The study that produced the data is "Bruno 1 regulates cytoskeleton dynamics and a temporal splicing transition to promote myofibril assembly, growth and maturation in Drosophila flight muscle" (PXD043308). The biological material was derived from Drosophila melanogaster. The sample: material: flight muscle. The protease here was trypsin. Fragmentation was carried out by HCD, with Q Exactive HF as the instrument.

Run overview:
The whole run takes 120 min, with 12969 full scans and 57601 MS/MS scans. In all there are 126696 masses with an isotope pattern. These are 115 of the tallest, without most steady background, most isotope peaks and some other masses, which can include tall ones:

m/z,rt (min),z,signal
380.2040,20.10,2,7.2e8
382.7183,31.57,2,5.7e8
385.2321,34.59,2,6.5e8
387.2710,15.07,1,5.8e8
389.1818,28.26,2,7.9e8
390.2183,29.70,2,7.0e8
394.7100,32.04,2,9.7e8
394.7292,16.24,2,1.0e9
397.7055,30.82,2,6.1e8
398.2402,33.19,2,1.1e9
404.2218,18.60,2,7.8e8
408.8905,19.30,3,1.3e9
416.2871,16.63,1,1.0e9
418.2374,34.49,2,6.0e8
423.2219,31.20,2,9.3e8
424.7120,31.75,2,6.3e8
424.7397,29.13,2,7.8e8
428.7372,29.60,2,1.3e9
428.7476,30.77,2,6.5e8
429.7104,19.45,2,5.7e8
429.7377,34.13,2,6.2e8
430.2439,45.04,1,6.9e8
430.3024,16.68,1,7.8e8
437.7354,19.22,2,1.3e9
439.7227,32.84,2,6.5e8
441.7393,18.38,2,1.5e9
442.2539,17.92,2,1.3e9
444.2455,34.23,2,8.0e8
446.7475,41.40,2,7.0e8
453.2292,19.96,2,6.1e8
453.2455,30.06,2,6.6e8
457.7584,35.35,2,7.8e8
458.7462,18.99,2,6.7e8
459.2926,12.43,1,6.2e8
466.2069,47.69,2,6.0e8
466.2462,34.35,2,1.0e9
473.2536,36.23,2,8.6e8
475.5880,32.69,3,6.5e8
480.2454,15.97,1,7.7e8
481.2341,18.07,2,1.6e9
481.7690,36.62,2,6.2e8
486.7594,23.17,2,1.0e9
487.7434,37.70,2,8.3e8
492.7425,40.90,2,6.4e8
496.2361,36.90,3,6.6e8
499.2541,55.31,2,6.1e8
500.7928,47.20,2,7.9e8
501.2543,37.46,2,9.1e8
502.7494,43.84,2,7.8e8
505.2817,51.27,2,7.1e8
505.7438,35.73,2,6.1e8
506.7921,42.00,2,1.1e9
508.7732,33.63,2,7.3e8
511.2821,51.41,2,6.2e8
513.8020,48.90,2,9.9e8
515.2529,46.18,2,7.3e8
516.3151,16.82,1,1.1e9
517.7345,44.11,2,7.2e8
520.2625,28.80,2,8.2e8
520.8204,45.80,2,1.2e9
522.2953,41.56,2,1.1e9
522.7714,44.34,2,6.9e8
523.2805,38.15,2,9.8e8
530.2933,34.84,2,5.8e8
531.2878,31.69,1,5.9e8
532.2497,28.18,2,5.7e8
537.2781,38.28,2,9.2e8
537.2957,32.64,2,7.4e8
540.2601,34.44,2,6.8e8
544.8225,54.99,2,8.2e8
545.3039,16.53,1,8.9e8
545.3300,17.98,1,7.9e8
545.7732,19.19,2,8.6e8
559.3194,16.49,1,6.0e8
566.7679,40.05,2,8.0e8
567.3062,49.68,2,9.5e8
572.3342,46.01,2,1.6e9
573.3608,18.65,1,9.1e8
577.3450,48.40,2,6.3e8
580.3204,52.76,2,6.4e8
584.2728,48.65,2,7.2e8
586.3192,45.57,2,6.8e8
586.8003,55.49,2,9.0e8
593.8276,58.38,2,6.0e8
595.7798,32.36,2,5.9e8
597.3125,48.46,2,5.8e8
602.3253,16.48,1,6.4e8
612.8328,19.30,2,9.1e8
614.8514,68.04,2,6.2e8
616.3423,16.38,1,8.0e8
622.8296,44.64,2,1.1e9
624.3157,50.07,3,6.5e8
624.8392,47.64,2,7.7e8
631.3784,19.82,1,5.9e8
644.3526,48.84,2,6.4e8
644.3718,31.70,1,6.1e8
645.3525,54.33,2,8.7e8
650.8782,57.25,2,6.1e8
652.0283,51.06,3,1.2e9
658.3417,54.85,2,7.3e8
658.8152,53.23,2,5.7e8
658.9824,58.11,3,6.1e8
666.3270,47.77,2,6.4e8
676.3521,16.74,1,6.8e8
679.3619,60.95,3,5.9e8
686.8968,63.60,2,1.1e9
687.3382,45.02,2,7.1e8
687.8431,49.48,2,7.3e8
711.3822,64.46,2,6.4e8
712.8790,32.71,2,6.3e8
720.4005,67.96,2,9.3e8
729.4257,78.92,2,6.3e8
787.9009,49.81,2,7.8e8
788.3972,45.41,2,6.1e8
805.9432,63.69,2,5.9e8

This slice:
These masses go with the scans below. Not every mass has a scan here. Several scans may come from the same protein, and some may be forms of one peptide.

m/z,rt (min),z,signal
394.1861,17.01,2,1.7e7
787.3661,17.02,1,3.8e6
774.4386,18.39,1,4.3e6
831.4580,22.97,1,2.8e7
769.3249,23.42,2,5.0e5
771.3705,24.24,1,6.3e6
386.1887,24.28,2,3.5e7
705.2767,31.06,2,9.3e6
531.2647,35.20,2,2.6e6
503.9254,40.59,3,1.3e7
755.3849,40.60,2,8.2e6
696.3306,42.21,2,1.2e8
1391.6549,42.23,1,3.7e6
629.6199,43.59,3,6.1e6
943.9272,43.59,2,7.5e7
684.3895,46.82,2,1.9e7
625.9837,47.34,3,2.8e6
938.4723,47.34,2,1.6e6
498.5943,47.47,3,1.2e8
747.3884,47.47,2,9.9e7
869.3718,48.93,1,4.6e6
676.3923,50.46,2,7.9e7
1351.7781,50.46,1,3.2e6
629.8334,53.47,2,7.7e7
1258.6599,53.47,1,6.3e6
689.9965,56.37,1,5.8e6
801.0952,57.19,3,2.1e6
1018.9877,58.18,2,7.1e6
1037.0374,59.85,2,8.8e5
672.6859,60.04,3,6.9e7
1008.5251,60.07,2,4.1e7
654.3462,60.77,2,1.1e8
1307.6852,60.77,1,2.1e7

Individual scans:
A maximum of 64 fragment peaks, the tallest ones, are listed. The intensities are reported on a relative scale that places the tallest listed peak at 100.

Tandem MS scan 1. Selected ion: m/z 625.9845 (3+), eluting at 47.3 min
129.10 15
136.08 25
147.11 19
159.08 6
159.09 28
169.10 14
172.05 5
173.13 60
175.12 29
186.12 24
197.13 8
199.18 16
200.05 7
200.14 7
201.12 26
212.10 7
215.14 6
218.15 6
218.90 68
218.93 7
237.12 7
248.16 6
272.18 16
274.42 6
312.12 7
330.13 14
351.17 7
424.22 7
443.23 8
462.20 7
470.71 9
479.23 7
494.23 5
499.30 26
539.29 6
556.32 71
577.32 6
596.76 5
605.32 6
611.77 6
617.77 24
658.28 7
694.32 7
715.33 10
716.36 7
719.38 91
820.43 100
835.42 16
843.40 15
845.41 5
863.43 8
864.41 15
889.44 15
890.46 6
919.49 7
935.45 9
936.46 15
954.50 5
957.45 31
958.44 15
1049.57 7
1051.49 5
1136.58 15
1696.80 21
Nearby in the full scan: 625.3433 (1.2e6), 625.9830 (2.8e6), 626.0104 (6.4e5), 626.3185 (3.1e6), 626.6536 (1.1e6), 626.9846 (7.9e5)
Interpreted peaks: 175.12 y1 +R, 499.30 y4 +PNI, 556.32 y5 +G, 719.38 y6 +Y, 820.43 y7 +T, 919.49 y8 +V, 715.33 b5, 843.40 b6 +Q, 957.45 b7 +N, 479.23 b7++, 539.29 y5-NH3, 470.71 b7-NH3++, 272.18 a2, 173.13 int VT-CO, 201.12 int VT, 212.10 int PN, 443.23 int QNVT, 136.08 imm. Y, 159.09 imm. W
Proposed sequence: WLK[Carbamidomethyl]DDQNVTYGPNIR
Assignment confidence: 45%
Not ruled out: [Carbamidomethyl]-WLKDDQNVTYGPNIR [25%]; anything else [30%]
The site of the modification is ambiguous.

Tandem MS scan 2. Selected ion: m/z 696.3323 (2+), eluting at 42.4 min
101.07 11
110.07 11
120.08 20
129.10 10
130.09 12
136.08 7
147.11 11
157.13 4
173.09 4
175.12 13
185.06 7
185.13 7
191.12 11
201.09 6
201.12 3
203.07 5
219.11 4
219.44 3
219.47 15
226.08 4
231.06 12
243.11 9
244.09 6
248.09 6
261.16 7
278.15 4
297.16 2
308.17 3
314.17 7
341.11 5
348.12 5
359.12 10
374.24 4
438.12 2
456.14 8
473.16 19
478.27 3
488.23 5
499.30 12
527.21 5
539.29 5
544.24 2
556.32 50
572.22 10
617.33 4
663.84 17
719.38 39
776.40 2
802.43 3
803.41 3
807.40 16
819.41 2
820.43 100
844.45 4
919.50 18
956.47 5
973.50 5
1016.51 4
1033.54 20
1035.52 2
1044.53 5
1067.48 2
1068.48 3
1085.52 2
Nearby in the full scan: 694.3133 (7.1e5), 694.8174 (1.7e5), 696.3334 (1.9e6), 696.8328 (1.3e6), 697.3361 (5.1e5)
Interpreted peaks: 175.12 y1 +R, 499.30 y4 +PNI, 556.32 y5 +G, 719.38 y6 +Y, 820.43 y7 +T, 919.50 y8 +V, 1033.54 y9 +N, 231.06 b2 +DD, 359.12 b3 +Q, 473.16 b4 +N, 572.22 b5 +V, 539.29 y5-NH3, 802.43 y7-H2O, 803.41 y7-NH3, 1016.51 y9-NH3, 341.11 b3-H2O, 456.14 b4-NH3, 203.07 a2, 544.24 a5, 201.12 int VT, 243.11 int QN, 244.09 int DQ, 101.07 imm. Q, 136.08 imm. Y
Proposed sequence: DDQNVTYGPNIR
Assignment confidence: 99%

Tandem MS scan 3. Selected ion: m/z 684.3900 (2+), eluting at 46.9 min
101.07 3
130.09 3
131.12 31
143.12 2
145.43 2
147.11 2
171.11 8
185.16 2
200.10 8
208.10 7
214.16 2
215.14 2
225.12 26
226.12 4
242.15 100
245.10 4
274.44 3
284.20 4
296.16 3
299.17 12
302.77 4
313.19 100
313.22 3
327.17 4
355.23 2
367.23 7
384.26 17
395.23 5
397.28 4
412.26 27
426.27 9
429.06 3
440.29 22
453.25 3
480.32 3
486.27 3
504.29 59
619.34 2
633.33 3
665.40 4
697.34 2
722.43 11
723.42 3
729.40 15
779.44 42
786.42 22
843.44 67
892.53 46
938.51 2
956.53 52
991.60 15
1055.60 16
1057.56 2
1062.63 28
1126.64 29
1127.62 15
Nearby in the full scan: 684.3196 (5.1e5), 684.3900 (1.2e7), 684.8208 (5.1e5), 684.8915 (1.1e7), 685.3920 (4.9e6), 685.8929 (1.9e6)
Interpreted peaks: 147.11 y1 +K, 504.29 y4 +PM[Oxidation]I, 729.40 y6 +PQ, 786.42 y7 +G, 843.44 y8 +G, 956.53 y9 +I, 1055.60 y10 +V, 1126.64 y11 +A, 242.15 b2 +LQ, 313.19 b3 +A, 412.26 b4 +V, 130.09 y1-NH3, 440.29 y4-CH4SO, 486.27 y4-H2O, 665.40 y6-CH4SO, 722.43 y7-CH4SO, 779.44 y8-CH4SO, 892.53 y9-CH4SO, 991.60 y10-CH4SO, 1062.63 y11-CH4SO, 619.34 y12-NH3++, 225.12 b2-NH3, 296.16 b3-NH3, 395.23 b4-NH3, 214.16 a2, 384.26 a4, 143.12 int AV-CO, 171.11 int AV, 200.10 int QA, 226.12 int PQ, 245.10 int PM[Oxidation], 284.20 int AVI, 299.17 int QAV, 101.07 imm. Q
Proposed sequence: LQAVIGGPQPM[Oxidation]IK
Assignment confidence: 99%

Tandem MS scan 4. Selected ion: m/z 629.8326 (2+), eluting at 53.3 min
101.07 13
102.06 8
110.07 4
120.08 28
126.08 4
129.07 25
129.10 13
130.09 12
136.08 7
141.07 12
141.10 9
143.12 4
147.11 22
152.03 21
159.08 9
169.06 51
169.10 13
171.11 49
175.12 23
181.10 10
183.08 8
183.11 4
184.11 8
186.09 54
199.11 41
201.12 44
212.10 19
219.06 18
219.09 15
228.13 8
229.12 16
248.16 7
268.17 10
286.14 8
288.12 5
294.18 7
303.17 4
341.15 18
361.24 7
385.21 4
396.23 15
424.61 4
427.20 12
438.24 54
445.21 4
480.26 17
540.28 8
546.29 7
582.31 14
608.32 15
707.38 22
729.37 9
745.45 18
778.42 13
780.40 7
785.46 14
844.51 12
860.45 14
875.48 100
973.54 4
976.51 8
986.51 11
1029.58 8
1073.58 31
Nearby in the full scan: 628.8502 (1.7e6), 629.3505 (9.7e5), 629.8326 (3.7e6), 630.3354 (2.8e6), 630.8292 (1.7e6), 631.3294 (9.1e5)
Interpreted peaks: 147.11 y1 +K, 294.18 y2 +F, 480.26 y3 +W, 608.32 y4 +Q, 707.38 y5 +V, 778.42 y6 +A, 875.48 y7 +P, 438.24 y7++, 976.51 y8 +T, 1073.58 y9 +P, 186.09 b2 +GQ, 129.10 y1-H2O, 130.09 y1-NH3, 169.06 b2-NH3, 141.10 int PA-CO, 143.12 int AV-CO, 169.10 int PA, 171.11 int AV, 181.10 int PT-H2O, 199.11 int PT, 228.13 int VQ, 268.17 int PAV, 396.23 int PAVQ, 582.31 int PAVQW, 729.37 int PAVQWF, 101.07 imm. Q, 120.08 imm. F
Proposed sequence: GQPTPAVQWFK
Assignment confidence: 99%

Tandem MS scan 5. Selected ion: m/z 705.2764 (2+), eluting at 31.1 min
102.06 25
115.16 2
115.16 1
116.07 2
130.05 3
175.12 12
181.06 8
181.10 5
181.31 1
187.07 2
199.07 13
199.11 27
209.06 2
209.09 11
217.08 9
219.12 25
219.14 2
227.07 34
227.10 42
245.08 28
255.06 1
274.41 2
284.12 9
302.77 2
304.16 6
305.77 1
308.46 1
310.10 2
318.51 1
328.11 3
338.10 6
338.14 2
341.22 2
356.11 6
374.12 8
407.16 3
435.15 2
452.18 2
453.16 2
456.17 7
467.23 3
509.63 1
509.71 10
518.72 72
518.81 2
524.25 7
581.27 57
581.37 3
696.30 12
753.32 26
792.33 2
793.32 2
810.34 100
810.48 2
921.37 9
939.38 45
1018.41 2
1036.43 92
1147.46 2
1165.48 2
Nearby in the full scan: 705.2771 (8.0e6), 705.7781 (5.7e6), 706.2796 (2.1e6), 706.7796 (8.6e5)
Interpreted peaks: 175.12 y1 +R, 304.16 y2 +E, 467.23 y3 +Y, 524.25 y4 +G, 581.27 y5 +G, 696.30 y6 +D, 753.32 y7 +G, 810.34 y8 +G, 939.38 y9 +E, 1036.43 y10 +P, 518.72 y10++, 1165.48 y11 +E, 245.08 b2 +ED, 374.12 b3 +E, 792.33 y8-H2O, 921.37 y9-H2O, 509.71 y10-H2O++, 1147.46 y11-H2O, 227.07 b2-H2O, 356.11 b3-H2O, 453.16 b4-H2O, 102.06 a1, 217.08 a2, 187.07 int EG, 199.11 int EP-CO, 209.09 int EP-H2O, 227.10 int EP, 284.12 int PEG, 407.16 int GGYE, 456.17 int PEGGD
Proposed sequence: EDEPEGGDGGYER
Assignment confidence: 99%

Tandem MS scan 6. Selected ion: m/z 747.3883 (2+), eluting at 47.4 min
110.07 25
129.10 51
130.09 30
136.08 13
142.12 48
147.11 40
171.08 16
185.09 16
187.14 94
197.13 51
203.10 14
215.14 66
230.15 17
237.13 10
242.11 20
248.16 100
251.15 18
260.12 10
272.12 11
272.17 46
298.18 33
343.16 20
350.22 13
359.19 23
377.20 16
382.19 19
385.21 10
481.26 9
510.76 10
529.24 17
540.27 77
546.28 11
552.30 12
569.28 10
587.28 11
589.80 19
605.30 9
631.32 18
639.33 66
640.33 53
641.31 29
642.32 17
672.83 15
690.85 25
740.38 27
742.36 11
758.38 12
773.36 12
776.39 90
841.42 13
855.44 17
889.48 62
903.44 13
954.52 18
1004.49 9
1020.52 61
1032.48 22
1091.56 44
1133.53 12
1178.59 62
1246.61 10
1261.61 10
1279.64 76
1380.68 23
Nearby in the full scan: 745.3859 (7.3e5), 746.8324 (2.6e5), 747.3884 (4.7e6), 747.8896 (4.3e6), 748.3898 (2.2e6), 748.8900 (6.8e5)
Interpreted peaks: 147.11 y1 +K, 248.16 y2 +T, 377.20 y3 +E, 540.27 y4 +Y, 639.33 y5 +V, 776.39 y6 +H, 889.48 y7 +L, 1020.52 y8 +M, 510.76 y8++, 1091.56 y9 +A, 546.28 y9++, 1178.59 y10 +S, 589.80 y10++, 1279.64 y11 +T, 640.33 y11++, 1380.68 y12 +T, 690.85 y12++, 215.14 b2 +IT, 605.30 b6, 855.44 b8 +LH, 954.52 b9 +V, 1246.61 b11 +YE, 129.10 y1-H2O, 130.09 y1-NH3, 230.15 y2-H2O, 359.19 y3-H2O, 758.38 y6-H2O, 1261.61 y11-H2O, 631.32 y11-H2O++, 197.13 b2-H2O, 298.18 b3-H2O, 385.21 b4-H2O, 587.28 b6-H2O, 187.14 a2, 185.09 int TT-H2O, 203.10 int TT, 237.13 int HV, 242.11 int TSA-H2O, 251.15 int LH, 260.12 int TSA, 350.22 int LHV, 382.19 int MLH, 481.26 int MLHV, 529.24 int HVYE, 110.07 imm. H, 136.08 imm. Y
Proposed sequence: ITTSAMLHVYETK
Assignment confidence: 99%

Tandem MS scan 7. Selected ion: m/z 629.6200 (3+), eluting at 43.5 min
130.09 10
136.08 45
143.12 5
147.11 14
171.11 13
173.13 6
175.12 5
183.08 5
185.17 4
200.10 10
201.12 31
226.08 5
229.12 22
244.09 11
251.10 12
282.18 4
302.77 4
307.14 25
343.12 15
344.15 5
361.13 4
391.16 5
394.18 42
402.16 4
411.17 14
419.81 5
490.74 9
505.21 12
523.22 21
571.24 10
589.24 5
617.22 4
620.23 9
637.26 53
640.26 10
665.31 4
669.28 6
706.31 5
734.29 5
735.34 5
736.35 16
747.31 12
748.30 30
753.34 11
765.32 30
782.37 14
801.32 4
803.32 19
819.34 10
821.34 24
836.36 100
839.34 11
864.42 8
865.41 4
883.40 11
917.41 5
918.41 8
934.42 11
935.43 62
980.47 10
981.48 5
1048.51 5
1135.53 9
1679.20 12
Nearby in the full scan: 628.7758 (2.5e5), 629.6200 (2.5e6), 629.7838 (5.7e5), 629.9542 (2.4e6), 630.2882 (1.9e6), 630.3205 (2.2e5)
Interpreted peaks: 147.11 y1 +K, 307.14 y2 +C[Carbamidomethyl], 394.18 y3 +S, 523.22 y4 +E, 637.26 y5 +N, 765.32 y6 +Q, 836.36 y7 +A, 935.43 y8 +V, 1048.51 y9 +I, 1135.53 y10 +S, 229.12 b2 +VE, 344.15 b3 +D, 589.24 b6 +SGT, 839.34 b8 +YS, 130.09 y1-NH3, 505.21 y4-H2O, 620.23 y5-NH3, 747.31 y6-H2O, 748.30 y6-NH3, 819.34 y7-NH3, 917.41 y8-H2O, 918.41 y8-NH3, 571.24 b6-H2O, 734.29 b7-H2O, 821.34 b8-H2O, 934.42 b9-H2O, 201.12 a2, 143.12 int VA-CO, 171.11 int VA, 200.10 int AQ, 226.08 int NE-H2O, 244.09 int NE, 251.10 int YS, 361.13 int DSGT, 136.08 imm. Y
Proposed sequence: VEDSGTYSIVAQNESC[Carbamidomethyl]K
Assignment confidence: 99%

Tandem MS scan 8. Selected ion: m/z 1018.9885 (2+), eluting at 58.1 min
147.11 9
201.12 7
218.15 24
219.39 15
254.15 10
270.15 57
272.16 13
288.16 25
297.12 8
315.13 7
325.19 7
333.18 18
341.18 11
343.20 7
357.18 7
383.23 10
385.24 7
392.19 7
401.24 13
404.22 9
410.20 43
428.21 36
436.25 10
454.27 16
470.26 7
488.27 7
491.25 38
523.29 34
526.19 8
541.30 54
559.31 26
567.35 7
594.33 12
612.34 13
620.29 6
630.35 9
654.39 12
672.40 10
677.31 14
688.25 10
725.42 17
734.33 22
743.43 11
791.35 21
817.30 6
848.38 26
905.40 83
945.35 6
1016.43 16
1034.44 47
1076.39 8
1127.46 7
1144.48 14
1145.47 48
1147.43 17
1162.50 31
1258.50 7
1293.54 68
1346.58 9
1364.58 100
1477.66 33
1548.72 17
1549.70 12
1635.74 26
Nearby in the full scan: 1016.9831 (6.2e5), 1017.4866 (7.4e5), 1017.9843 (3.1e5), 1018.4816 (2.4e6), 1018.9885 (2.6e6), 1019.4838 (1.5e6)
Interpreted peaks: 147.11 y1 +K, 218.15 y2 +A, 333.18 y3 +D, 404.22 y4 +A, 491.25 y5 +S, 620.29 y6 +E, 677.31 y7 +G, 734.33 y8 +G, 791.35 y9 +G, 848.38 y10 +G, 905.40 y11 +G, 1034.44 y12 +E, 1162.50 y13 +Q, 1293.54 y14 +M, 1364.58 y15 +A, 1477.66 y16 +I, 1635.74 y18 +SA, 288.16 b3 +SSI, 401.24 b4 +L, 488.27 b5 +S, 559.31 b6 +A, 672.40 b7 +I, 743.43 b8 +A, 201.12 y2-NH3, 1016.43 y12-H2O, 1144.48 y13-H2O, 1145.47 y13-NH3, 1346.58 y15-H2O, 270.15 b3-H2O, 383.23 b4-H2O, 470.26 b5-H2O, 541.30 b6-H2O, 725.42 b8-H2O, 254.15 int LSA-H2O, 272.16 int LSA, 297.12 int QEG-H2O, 315.13 int QEG, 343.20 int SAIA, 385.24 int ILSA
Proposed sequence: SSILSAIAMQEGGGGGESADAK picked at isotope +1
Assignment confidence: 99%

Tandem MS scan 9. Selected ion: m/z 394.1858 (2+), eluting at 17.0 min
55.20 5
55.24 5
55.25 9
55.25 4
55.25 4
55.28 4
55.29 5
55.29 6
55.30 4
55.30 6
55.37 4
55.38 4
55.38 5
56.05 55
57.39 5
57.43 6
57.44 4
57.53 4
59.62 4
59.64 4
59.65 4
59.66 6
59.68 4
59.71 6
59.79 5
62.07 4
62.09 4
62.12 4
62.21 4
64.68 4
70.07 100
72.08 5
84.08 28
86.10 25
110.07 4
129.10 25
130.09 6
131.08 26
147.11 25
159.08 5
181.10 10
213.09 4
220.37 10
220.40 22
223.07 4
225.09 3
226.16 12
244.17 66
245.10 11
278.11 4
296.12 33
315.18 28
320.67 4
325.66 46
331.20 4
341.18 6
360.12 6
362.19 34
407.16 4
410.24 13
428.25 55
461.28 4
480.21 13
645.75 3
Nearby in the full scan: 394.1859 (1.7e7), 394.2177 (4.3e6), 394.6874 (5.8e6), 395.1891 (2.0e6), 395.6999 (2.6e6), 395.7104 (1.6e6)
Interpreted peaks: 147.11 y1 +K, 244.17 y2 +P, 331.20 y3 +S, 428.25 y4 +P, 320.67 y6++ +PD, 245.10 b2 +M[Oxidation]P, 360.12 b3 +D, 129.10 y1-H2O, 130.09 y1-NH3, 226.16 y2-H2O, 410.24 y4-H2O, 181.10 b2-CH4SO, 296.12 b3-CH4SO, 480.21 b5-CH4SO, 362.19 precursor-CH4SO++, 70.07 imm. P, 84.08 imm. K-NH3
Proposed sequence: M[Oxidation]PDPSPK
Assignment confidence: 99%

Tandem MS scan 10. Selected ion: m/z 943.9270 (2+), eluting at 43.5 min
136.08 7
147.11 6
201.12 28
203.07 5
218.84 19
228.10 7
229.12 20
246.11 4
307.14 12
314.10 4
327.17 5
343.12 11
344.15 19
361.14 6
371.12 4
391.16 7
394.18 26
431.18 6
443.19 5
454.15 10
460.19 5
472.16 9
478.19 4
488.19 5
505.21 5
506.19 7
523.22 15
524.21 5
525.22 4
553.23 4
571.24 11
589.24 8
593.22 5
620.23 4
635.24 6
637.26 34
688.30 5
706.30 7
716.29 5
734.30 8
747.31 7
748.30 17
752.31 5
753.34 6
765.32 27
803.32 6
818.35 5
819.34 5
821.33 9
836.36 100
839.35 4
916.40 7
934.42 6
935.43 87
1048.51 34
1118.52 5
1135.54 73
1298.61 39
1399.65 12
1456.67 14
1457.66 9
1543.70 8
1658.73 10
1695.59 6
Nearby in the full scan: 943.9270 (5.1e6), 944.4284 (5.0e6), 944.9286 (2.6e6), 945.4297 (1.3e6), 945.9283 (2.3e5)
Same neutral mass as scan 7, in a different charge state and at about the same time. The peaks in common include scan 7's y3, y4, y5, y6, y7, y8, y9 and y10.
Interpreted peaks: 147.11 y1 +K, 307.14 y2 +C[Carbamidomethyl], 394.18 y3 +S, 523.22 y4 +E, 637.26 y5 +N, 765.32 y6 +Q, 836.36 y7 +A, 935.43 y8 +V, 1048.51 y9 +I, 1135.54 y10 +S, 1298.61 y11 +Y, 1399.65 y12 +T, 1456.67 y13 +G, 1543.70 y14 +S, 1658.73 y15 +D, 229.12 b2 +VE, 344.15 b3 +D, 431.18 b4 +S, 488.19 b5 +G, 589.24 b6 +T, 752.31 b7 +Y, 839.35 b8 +S, 505.21 y4-H2O, 506.19 y4-NH3, 620.23 y5-NH3, 747.31 y6-H2O, 748.30 y6-NH3, 818.35 y7-H2O, 819.34 y7-NH3, 1118.52 y10-NH3, 571.24 b6-H2O, 734.30 b7-H2O, 821.33 b8-H2O, 934.42 b9-H2O, 201.12 a2, 203.07 int DS, 228.10 int SGT-H2O, 246.11 int SGT, 361.14 int DSGT, 443.19 int AQNE, 136.08 imm. Y
Proposed sequence: VEDSGTYSIVAQNESC[Carbamidomethyl]K
Assignment confidence: 99%

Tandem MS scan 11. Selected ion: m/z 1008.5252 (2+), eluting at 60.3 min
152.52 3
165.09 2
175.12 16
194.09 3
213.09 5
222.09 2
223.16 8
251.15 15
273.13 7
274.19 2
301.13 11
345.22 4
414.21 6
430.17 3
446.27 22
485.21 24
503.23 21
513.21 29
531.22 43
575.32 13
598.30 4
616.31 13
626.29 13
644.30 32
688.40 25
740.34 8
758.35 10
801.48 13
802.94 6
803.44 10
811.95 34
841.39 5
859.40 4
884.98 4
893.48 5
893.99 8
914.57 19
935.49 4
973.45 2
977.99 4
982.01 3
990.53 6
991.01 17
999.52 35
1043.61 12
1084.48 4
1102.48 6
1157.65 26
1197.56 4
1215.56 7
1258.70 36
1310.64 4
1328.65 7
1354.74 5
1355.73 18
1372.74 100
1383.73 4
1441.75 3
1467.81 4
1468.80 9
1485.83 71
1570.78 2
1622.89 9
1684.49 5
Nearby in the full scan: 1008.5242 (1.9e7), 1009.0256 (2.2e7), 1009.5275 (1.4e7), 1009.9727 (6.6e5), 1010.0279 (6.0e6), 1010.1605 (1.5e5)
Interpreted peaks: 175.12 y1 +R, 274.19 y2 +V, 345.22 y3 +A, 446.27 y4 +T, 575.32 y5 +E, 688.40 y6 +L, 801.48 y7 +I, 914.57 y8 +L, 1043.61 y9 +E, 1157.65 y10 +N, 1258.70 y11 +T, 1372.74 y12 +N, 1485.83 y13 +L, 1622.89 y14 +H, 811.95 y14++, 893.48 y15++ +Y, 531.22 b4, 644.30 b5 +L, 758.35 b6 +N, 859.40 b7 +T, 973.45 b8 +N, 1102.48 b9 +E, 1215.56 b10 +L, 1328.65 b11 +I, 1570.78 b13 +LE, 1354.74 y12-H2O, 1355.73 y12-NH3, 1467.81 y13-H2O, 1468.80 y13-NH3, 802.94 y14-H2O++, 803.44 y14-NH3++, 935.49 y16-NH3++, 213.09 b2-H2O, 513.21 b4-H2O, 626.29 b5-H2O, 740.34 b6-H2O, 841.39 b7-H2O, 1197.56 b10-H2O, 1310.64 b11-H2O, 503.23 a4, 616.31 a5, 999.52 precursor-H2O++, 223.16 int HL-CO, 251.15 int HL, 273.13 int YH-CO, 301.13 int YH, 414.21 int YHL, 893.99 y15++ 13C
Proposed sequence: ETYHLNTNELILETAVR
Assignment confidence: 99%

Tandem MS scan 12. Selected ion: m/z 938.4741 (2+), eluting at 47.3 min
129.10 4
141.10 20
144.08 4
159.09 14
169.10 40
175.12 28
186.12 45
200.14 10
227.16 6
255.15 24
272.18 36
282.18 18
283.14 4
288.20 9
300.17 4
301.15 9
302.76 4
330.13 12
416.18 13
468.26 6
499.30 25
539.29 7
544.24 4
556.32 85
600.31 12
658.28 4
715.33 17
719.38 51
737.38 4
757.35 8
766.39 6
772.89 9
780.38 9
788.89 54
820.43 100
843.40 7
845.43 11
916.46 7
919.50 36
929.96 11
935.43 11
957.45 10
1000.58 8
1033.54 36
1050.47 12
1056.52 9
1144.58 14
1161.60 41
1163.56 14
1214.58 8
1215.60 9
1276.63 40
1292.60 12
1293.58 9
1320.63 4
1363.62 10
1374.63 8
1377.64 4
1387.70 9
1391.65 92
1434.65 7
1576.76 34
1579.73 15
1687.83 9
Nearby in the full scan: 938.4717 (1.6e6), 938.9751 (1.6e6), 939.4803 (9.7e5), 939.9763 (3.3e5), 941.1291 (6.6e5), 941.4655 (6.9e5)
Compared with scan 2, this peptide measures about 484.28 Da heavier. Recurring here: that scan's y1, y4, y5, y6, y7, y8 and y9. Moved by the same mass: scan 2's b2 to 715.33 (b5 here), b3 to 843.40 (b6 here), b4 to 957.45 (b7 here), b5 to 1056.52 (b8 here).
Interpreted peaks: 175.12 y1 +R, 288.20 y2 +I, 499.30 y4 +PN, 556.32 y5 +G, 719.38 y6 +Y, 820.43 y7 +T, 919.50 y8 +V, 1033.54 y9 +N, 1161.60 y10 +Q, 1276.63 y11 +D, 1391.65 y12 +D, 1576.76 y13 +K[Carbamidomethyl], 788.89 y13++, 845.43 y14++ +L, 300.17 b2 +WL, 600.31 b4 +K[Carbamidomethyl]D, 715.33 b5 +D, 843.40 b6 +Q, 957.45 b7 +N, 1056.52 b8 +V, 1320.63 b10 +TY, 1377.64 b11 +G, 539.29 y5-NH3, 1144.58 y10-NH3, 1374.63 y12-NH3, 780.38 y13-NH3++, 468.26 b3-NH3, 272.18 a2, 929.96 precursor-NH3++, 301.15 int K[Carbamidomethyl]D, 416.18 int K[Carbamidomethyl]DD, 544.24 int K[Carbamidomethyl]DDQ, 159.09 imm. W
Proposed sequence: WLK[Carbamidomethyl]DDQNVTYGPNIR
Assignment confidence: 90%

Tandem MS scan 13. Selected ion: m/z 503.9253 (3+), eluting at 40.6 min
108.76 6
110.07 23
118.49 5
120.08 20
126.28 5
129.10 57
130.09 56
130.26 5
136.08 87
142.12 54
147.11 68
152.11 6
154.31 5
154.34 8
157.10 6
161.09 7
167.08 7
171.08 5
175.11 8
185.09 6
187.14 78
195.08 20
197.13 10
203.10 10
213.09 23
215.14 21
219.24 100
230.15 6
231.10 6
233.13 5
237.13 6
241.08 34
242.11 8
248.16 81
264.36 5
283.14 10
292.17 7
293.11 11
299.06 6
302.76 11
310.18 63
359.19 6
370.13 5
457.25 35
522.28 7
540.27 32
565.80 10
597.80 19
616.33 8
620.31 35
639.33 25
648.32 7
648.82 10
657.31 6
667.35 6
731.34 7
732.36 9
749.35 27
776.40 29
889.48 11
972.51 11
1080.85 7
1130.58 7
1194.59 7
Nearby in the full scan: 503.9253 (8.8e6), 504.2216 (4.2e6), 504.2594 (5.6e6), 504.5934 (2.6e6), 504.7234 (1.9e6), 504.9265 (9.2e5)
Against scan 6, the neutral mass is about 15.99 Da heavier. Shared peaks include that scan's b2, y1, y2, y4, y5, y6 and y7. Shifted by that mass, divided by the ion's charge: scan 6's y10 to 1194.59, y10++ to 597.80, y11++ to 648.32.
Interpreted peaks: 147.11 y1 +K, 248.16 y2 +T, 540.27 y4 +YE, 639.33 y5 +V, 776.40 y6 +H, 889.48 y7 +L, 1194.59 y10 +SAM[Oxidation], 597.80 y10++, 648.32 y11++ +T, 215.14 b2 +IT, 129.10 y1-H2O, 130.09 y1-NH3, 230.15 y2-H2O, 359.19 y3-H2O, 972.51 y8-CH4SO, 565.80 y10-CH4SO++, 197.13 b2-H2O, 187.14 a2, 175.11 int TT-CO, 185.09 int TT-H2O, 203.10 int TT, 213.09 int ET-H2O, 231.10 int ET, 237.13 int HV, 293.11 int YE, 110.07 imm. H, 136.08 imm. Y, 648.82 y11++ 13C
Proposed sequence: ITTSAM[Oxidation]LHVYETK
Assignment confidence: 99%

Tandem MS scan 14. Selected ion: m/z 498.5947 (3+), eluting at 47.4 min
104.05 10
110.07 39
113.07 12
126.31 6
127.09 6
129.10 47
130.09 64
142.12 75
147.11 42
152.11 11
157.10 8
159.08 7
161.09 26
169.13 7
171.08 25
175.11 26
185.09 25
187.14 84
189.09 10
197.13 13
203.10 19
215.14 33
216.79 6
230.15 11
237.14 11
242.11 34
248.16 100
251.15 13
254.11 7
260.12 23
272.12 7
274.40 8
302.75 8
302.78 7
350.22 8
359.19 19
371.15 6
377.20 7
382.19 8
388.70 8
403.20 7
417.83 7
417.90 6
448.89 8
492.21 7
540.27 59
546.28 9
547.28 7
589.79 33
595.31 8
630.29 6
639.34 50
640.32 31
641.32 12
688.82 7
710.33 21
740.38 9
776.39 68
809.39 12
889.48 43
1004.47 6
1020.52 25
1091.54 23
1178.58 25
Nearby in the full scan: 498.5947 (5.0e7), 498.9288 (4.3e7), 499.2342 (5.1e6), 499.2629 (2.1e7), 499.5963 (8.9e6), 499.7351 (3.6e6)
The same neutral mass as scan 6, in a different charge state and at about the same time. Shared peaks include scan 6's y5, y6, y7, y8, y9++, y10, y10++ and y11++.
Interpreted peaks: 147.11 y1 +K, 248.16 y2 +T, 377.20 y3 +E, 540.27 y4 +Y, 639.34 y5 +V, 776.39 y6 +H, 388.70 y6++, 889.48 y7 +L, 1020.52 y8 +M, 546.28 y9++ +A, 1178.58 y10 +S, 589.79 y10++, 640.32 y11++ +T, 215.14 b2 +IT, 129.10 y1-H2O, 130.09 y1-NH3, 230.15 y2-H2O, 359.19 y3-H2O, 197.13 b2-H2O, 187.14 a2, 159.08 int SA, 161.09 int TS-CO, 171.08 int TS-H2O, 175.11 int TT-CO, 185.09 int TT-H2O, 189.09 int TS, 203.10 int TT, 237.14 int HV, 242.11 int TSA-H2O, 251.15 int LH, 260.12 int TSA, 350.22 int LHV, 382.19 int MLH, 403.20 int SAML, 104.05 imm. M, 110.07 imm. H
Proposed sequence: ITTSAMLHVYETK
Assignment confidence: 99%

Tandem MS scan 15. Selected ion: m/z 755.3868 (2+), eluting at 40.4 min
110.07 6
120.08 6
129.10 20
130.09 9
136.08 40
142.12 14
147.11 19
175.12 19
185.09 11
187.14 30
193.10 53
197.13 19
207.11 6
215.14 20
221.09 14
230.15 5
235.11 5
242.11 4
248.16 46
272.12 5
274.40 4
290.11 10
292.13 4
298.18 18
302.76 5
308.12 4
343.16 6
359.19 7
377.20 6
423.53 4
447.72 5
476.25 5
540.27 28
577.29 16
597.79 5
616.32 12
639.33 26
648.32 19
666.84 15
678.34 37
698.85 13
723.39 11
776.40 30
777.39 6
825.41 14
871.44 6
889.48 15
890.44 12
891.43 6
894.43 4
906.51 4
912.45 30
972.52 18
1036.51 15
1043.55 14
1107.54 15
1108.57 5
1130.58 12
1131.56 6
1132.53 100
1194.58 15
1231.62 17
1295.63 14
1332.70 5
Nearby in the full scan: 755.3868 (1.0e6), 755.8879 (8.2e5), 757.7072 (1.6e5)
The same neutral mass as scan 13, in a different charge state and at about the same time. Recurring here: that scan's y2, y4, y5, y6, y7, y10, y10++ and y11++.
Interpreted peaks: 147.11 y1 +K, 248.16 y2 +T, 377.20 y3 +E, 540.27 y4 +Y, 639.33 y5 +V, 776.40 y6 +H, 889.48 y7 +L, 1036.51 y8 +M[Oxidation], 1107.54 y9 +A, 1194.58 y10 +S, 597.79 y10++, 1295.63 y11 +T, 648.32 y11++, 698.85 y12++ +T, 215.14 b2 +IT, 871.44 b8, 129.10 y1-H2O, 130.09 y1-NH3, 230.15 y2-H2O, 359.19 y3-H2O, 972.52 y8-CH4SO, 1043.55 y9-CH4SO, 1130.58 y10-CH4SO, 1231.62 y11-CH4SO, 616.32 y11-CH4SO++, 666.84 y12-CH4SO++, 197.13 b2-H2O, 298.18 b3-H2O, 187.14 a2, 723.39 precursor-CH4SO++, 110.07 imm. H, 136.08 imm. Y
Proposed sequence: ITTSAM[Oxidation]LHVYETK
Assignment confidence: 99%

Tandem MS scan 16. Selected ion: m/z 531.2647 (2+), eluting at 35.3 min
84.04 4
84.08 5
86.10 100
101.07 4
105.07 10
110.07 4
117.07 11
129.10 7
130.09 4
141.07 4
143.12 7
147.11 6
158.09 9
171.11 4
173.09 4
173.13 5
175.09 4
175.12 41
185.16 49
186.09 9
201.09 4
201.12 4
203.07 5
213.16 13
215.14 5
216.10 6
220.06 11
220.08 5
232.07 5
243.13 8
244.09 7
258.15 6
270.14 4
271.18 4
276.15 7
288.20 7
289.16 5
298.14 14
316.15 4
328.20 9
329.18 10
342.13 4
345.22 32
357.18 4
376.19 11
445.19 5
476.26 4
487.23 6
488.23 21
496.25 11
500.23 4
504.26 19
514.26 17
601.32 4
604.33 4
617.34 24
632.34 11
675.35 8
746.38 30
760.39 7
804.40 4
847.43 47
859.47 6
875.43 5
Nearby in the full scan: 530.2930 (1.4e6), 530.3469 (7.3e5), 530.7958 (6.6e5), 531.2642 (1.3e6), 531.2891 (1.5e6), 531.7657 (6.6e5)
Interpreted peaks: 175.12 y1 +R, 289.16 y3 +GG, 376.19 y4 +S, 504.26 y5 +Q, 617.34 y6 +I, 746.38 y7 +E, 859.47 y8 +I, 203.07 b2 +DS, 316.15 b3 +I, 445.19 b4 +E, 158.09 y1-NH3, 487.23 y5-NH3, 298.14 b3-H2O, 329.18 int IQS, 84.04 imm. E-H2O, 86.10 imm. L/I, 101.07 imm. Q
Proposed sequence: DSIEIQSGGR
Assignment confidence: 99%

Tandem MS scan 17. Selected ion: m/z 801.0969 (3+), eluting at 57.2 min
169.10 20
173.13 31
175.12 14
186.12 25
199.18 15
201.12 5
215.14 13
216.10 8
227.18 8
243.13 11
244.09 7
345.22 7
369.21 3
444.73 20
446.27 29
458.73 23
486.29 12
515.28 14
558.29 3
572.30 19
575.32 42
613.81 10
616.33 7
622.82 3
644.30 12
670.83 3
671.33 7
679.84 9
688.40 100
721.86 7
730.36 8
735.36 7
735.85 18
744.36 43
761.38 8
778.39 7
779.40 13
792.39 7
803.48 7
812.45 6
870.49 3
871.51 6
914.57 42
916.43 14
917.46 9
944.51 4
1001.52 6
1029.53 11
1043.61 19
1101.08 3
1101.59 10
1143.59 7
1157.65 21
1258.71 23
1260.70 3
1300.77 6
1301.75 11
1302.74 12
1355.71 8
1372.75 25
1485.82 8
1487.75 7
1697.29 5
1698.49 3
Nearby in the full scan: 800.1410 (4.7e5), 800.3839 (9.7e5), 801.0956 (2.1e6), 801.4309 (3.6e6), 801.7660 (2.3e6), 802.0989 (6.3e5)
Relative to scan 11, the neutral mass is about 385.23 Da heavier. Recurring here: that scan's y5, y6, y8, y9, y10, y11, y12 and y13. Moved by the same mass: that scan's b5 to 1029.53 (b8 here), b6 to 1143.59 (b9 here).
Interpreted peaks: 175.12 y1 +R, 345.22 y3 +AV, 446.27 y4 +T, 575.32 y5 +E, 688.40 y6 +L, 914.57 y8 +LI, 1043.61 y9 +E, 1157.65 y10 +N, 1258.71 y11 +T, 1372.75 y12 +N, 1485.82 y13 +L, 1101.08 y18++, 201.12 b2 +SL, 515.28 b4 +K[Carbamidomethyl]E, 616.33 b5 +T, 779.40 b6 +Y, 458.73 b7++ +H, 1029.53 b8 +L, 1143.59 b9 +N, 572.30 b9++, 622.82 b10++ +T, 679.84 b11++ +N, 744.36 b12++ +E, 558.29 y5-NH3, 1355.71 y12-NH3, 369.21 b3-NH3, 761.38 b6-H2O, 613.81 b10-H2O++, 670.83 b11-H2O++, 671.33 b11-NH3++, 735.36 b12-H2O++, 735.85 b12-NH3++, 792.39 b13-NH3++, 173.13 a2, 199.18 int LI-CO, 215.14 int EL-CO, 216.10 int NT, 227.18 int LI, 243.13 int EL, 244.09 int NE
Proposed sequence: SLK[Carbamidomethyl]ETYHLNTNELILETAVR
Assignment confidence: 70%
Not ruled out: anything else [30%]

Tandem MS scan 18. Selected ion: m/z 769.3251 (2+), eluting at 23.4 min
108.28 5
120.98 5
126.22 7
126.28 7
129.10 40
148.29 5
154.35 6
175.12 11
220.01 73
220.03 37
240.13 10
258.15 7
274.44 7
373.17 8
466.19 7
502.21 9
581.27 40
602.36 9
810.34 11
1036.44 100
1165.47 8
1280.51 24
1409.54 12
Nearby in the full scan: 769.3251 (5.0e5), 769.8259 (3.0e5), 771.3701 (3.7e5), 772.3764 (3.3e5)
Against scan 5, the neutral mass is about 128.10 Da heavier. The peaks in common include scan 5's y1, y5, y8, y10 and y11. Shifted by that mass: scan 5's b2 to 373.17 (b3 here), b3 to 502.21 (b4 here).
Interpreted peaks: 175.12 y1 +R, 581.27 y5, 810.34 y8 +GGD, 1036.44 y10 +PE, 1165.47 y11 +E, 1280.51 y12 +D, 1409.54 y13 +E, 258.15 b2 +KE, 373.17 b3 +D, 502.21 b4 +E, 240.13 b2-H2O
Proposed sequence: KEDEPEGGDGGYER
Assignment confidence: 99%

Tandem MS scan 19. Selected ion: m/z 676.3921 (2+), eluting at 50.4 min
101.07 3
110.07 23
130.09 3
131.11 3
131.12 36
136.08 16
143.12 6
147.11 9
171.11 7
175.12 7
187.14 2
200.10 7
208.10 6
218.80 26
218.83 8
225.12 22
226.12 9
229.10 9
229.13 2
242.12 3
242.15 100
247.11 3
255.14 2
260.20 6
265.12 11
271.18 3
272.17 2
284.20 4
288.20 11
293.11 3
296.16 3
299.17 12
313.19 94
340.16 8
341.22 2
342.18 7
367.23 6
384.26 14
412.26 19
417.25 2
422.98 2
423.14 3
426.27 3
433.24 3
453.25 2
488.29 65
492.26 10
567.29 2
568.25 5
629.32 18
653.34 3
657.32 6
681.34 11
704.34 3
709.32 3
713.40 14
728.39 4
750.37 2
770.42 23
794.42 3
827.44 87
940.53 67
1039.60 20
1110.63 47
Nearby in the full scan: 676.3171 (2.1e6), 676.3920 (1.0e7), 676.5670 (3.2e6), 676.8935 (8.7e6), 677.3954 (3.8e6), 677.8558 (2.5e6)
Compared with scan 3, the neutral mass is about 16.00 Da lighter. The peaks in common include scan 3's b2, b3, b4 and y1. Moved by the same mass: scan 3's y4 to 488.29, y6 to 713.40, y7 to 770.42, y8 to 827.44, y9 to 940.53.
Interpreted peaks: 147.11 y1 +K, 260.20 y2 +I, 488.29 y4 +PM, 713.40 y6 +PQ, 770.42 y7 +G, 827.44 y8 +G, 940.53 y9 +I, 1039.60 y10 +V, 1110.63 y11 +A, 242.15 b2 +LQ, 313.19 b3 +A, 412.26 b4 +V, 130.09 y1-NH3, 225.12 b2-NH3, 296.16 b3-NH3, 384.26 a4, 143.12 int AV-CO, 171.11 int AV, 200.10 int QA, 226.12 int PQ, 229.10 int PM, 284.20 int AVI, 299.17 int QAV, 340.16 int GGPQ, 341.22 int AVIG, 342.18 int PMI, 567.29 int PQPMI, 101.07 imm. Q
Proposed sequence: LQAVIGGPQPMIK
Assignment confidence: 99%

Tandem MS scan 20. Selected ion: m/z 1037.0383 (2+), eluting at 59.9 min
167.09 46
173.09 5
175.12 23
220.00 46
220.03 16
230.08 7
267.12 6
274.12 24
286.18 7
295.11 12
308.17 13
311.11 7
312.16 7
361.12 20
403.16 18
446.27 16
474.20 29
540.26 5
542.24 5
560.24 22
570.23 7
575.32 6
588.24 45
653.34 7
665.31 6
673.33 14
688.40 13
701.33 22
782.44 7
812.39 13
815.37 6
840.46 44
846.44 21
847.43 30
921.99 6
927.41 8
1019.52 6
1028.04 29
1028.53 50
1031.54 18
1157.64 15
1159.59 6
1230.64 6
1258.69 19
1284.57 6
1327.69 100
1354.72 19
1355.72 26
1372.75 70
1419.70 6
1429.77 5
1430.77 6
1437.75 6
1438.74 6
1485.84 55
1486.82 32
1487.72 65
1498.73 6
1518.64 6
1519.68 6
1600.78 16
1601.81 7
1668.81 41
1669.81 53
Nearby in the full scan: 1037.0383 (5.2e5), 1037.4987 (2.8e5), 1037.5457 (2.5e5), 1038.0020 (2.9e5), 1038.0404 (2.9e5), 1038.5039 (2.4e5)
Interpreted peaks: -
Proposed sequence: none found

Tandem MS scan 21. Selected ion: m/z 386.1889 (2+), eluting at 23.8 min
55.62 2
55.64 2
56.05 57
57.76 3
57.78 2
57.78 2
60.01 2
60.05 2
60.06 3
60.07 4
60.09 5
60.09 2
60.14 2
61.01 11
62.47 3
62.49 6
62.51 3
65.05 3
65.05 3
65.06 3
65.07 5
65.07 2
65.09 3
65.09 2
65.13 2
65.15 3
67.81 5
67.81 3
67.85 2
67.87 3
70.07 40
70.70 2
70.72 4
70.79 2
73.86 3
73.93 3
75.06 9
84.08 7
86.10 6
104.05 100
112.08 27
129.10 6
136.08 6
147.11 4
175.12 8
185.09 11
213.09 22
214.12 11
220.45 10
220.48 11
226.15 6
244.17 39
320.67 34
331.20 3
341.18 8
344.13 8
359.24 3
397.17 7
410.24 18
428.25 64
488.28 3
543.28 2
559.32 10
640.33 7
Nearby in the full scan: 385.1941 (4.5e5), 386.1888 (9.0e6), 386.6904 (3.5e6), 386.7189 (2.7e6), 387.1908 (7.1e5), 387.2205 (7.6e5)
Compared with scan 9, the neutral mass is about 15.99 Da lighter. Shared peaks include that scan's y1, y2, y3, y4 and y6++. Shifted by that mass: that scan's b3 to 344.13.
Interpreted peaks: 147.11 y1 +K, 244.17 y2 +P, 331.20 y3 +S, 428.25 y4 +P, 543.28 y5 +D, 640.33 y6 +P, 320.67 y6++, 344.13 b3 +MPD, 129.10 y1-H2O, 226.15 y2-H2O, 410.24 y4-H2O, 185.09 int PS, 213.09 int PD, 397.17 int PDPS, 70.07 imm. P, 84.08 imm. K-NH3, 104.05 imm. M
Proposed sequence: MPDPSPK
Assignment confidence: 99%

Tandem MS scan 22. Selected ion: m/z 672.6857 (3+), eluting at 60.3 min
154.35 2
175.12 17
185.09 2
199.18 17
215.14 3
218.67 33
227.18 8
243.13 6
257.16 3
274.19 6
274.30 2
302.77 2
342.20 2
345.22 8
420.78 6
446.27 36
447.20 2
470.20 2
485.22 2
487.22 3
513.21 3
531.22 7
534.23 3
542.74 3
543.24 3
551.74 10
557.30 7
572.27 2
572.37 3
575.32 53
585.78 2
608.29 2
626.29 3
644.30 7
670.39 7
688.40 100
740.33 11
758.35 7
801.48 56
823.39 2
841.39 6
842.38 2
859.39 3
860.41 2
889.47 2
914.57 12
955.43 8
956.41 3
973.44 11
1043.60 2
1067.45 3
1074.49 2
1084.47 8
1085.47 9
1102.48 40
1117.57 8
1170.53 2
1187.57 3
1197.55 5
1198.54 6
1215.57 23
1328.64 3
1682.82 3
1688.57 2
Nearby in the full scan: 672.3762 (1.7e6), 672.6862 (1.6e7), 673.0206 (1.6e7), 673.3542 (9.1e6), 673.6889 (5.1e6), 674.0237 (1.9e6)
The same neutral mass as scan 11, in a different charge state and at about the same time. Recurring here: that scan's y2, y3, y4, y5, y6, y7, y8 and y9.
Interpreted peaks: 175.12 y1 +R, 274.19 y2 +V, 345.22 y3 +A, 446.27 y4 +T, 575.32 y5 +E, 688.40 y6 +L, 801.48 y7 +I, 914.57 y8 +L, 1043.60 y9 +E, 531.22 b4, 644.30 b5 +L, 758.35 b6 +N, 859.39 b7 +T, 973.44 b8 +N, 487.22 b8++, 1102.48 b9 +E, 551.74 b9++, 1215.57 b10 +L, 608.29 b10++, 1328.64 b11 +I, 257.16 y2-NH3, 557.30 y5-H2O, 670.39 y6-H2O, 513.21 b4-H2O, 626.29 b5-H2O, 740.33 b6-H2O, 841.39 b7-H2O, 955.43 b8-H2O, 956.41 b8-NH3, 1084.47 b9-H2O, 1085.47 b9-NH3, 542.74 b9-H2O++, 543.24 b9-NH3++, 1197.55 b10-H2O, 1198.54 b10-NH3, 1074.49 a9, 1187.57 a10, 199.18 int LI-CO, 215.14 int EL-CO, 227.18 int LI, 243.13 int EL
Proposed sequence: ETYHLNTNELILETAVR
Assignment confidence: 99%

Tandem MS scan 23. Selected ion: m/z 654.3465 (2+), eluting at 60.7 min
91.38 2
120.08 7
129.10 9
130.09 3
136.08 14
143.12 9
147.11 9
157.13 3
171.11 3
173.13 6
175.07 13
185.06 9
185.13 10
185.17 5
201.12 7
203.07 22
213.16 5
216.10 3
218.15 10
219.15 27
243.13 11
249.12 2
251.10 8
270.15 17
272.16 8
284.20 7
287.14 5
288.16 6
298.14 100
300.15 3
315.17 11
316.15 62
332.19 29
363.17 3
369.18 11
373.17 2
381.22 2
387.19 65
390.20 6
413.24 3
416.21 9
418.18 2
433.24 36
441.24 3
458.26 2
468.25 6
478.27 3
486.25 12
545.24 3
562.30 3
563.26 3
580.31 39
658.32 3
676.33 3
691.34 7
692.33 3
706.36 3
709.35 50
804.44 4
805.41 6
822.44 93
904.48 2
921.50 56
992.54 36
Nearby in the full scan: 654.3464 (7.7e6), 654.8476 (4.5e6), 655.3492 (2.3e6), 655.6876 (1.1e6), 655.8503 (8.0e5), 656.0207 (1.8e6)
Interpreted peaks: 147.11 y1 +K, 218.15 y2 +A, 332.19 y3 +N, 433.24 y4 +T, 580.31 y5 +F, 709.35 y6 +E, 822.44 y7 +L, 921.50 y8 +V, 992.54 y9 +A, 203.07 b2 +DS, 316.15 b3 +L, 387.19 b4 +A, 486.25 b5 +V, 129.10 y1-H2O, 130.09 y1-NH3, 201.12 y2-NH3, 315.17 y3-NH3, 416.21 y4-NH3, 562.30 y5-H2O, 691.34 y6-H2O, 805.41 y7-NH3, 904.48 y8-NH3, 185.06 b2-H2O, 298.14 b3-H2O, 369.18 b4-H2O, 468.25 b5-H2O, 175.07 a2, 288.16 a3, 143.12 int AV-CO, 157.13 int LA-CO, 171.11 int AV, 185.13 int LA, 185.17 int VL-CO, 213.16 int VL, 216.10 int TN, 243.13 int LE, 249.12 int FT, 272.16 int SLA, 284.20 int LAV, 287.14 int TNA, 363.17 int FTN, 390.20 int LEF, 413.24 int AVLE, 120.08 imm. F
Proposed sequence: DSLAVLEFTNAK
Assignment confidence: 99%

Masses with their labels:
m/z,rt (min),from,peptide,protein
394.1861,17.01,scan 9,M[Oxidation]PDPSPK,Strn-Mlck
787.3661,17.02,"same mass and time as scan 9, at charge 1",M[Oxidation]PDPSPK,Strn-Mlck
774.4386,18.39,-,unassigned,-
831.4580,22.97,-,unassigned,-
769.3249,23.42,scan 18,KEDEPEGGDGGYER,Strn-Mlck
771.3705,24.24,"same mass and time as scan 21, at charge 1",MPDPSPK,Strn-Mlck
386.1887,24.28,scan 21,MPDPSPK,Strn-Mlck
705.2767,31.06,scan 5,EDEPEGGDGGYER,Strn-Mlck
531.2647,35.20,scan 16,DSIEIQSGGR,Strn-Mlck
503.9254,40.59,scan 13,ITTSAM[Oxidation]LHVYETK,Strn-Mlck
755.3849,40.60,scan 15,ITTSAM[Oxidation]LHVYETK,Strn-Mlck
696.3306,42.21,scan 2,DDQNVTYGPNIR,Strn-Mlck
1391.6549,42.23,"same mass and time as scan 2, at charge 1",DDQNVTYGPNIR,Strn-Mlck
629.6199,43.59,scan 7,VEDSGTYSIVAQNESC[Carbamidomethyl]K,Strn-Mlck
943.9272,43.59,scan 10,VEDSGTYSIVAQNESC[Carbamidomethyl]K,Strn-Mlck
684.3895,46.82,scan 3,LQAVIGGPQPM[Oxidation]IK,Strn-Mlck
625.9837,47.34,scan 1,WLK[Carbamidomethyl]DDQNVTYGPNIR (only a guess),"Strn-Mlck, if the peptide is right"
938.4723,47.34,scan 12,WLK[Carbamidomethyl]DDQNVTYGPNIR,Strn-Mlck
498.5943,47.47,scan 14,ITTSAMLHVYETK,Strn-Mlck
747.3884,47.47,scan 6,ITTSAMLHVYETK,Strn-Mlck
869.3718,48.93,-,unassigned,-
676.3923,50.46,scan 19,LQAVIGGPQPMIK,Strn-Mlck
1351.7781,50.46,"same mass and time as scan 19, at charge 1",LQAVIGGPQPMIK,Strn-Mlck
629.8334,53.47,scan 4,GQPTPAVQWFK,Strn-Mlck
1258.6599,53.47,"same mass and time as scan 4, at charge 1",GQPTPAVQWFK,Strn-Mlck
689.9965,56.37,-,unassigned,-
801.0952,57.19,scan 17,SLK[Carbamidomethyl]ETYHLNTNELILETAVR (uncertain),"Strn-Mlck, if the peptide is right"
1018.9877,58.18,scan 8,SSILSAIAMQEGGGGGESADAK picked at isotope +1,Strn-Mlck
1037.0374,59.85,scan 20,unassigned,-
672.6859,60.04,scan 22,ETYHLNTNELILETAVR,Strn-Mlck
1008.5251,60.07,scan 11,ETYHLNTNELILETAVR,Strn-Mlck
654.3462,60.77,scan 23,DSLAVLEFTNAK,Strn-Mlck
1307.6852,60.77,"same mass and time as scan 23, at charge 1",DSLAVLEFTNAK,Strn-Mlck

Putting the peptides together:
- Scans 2, 3, 4, 5, 6, 7, 8, 9, 10, 11, 12, 13, 14, 15, 16, 18, 19, 21, 22 and 23: 13 peptides of Stretchin-Mlck, isoform R (Strn-Mlck, A1ZA73). These scans cover residues 914-935, 943-956, 960-966, 988-1015, 1020-1061 and 1076-1113 of its 1918 residues. Scans 1 and 17 may belong here too.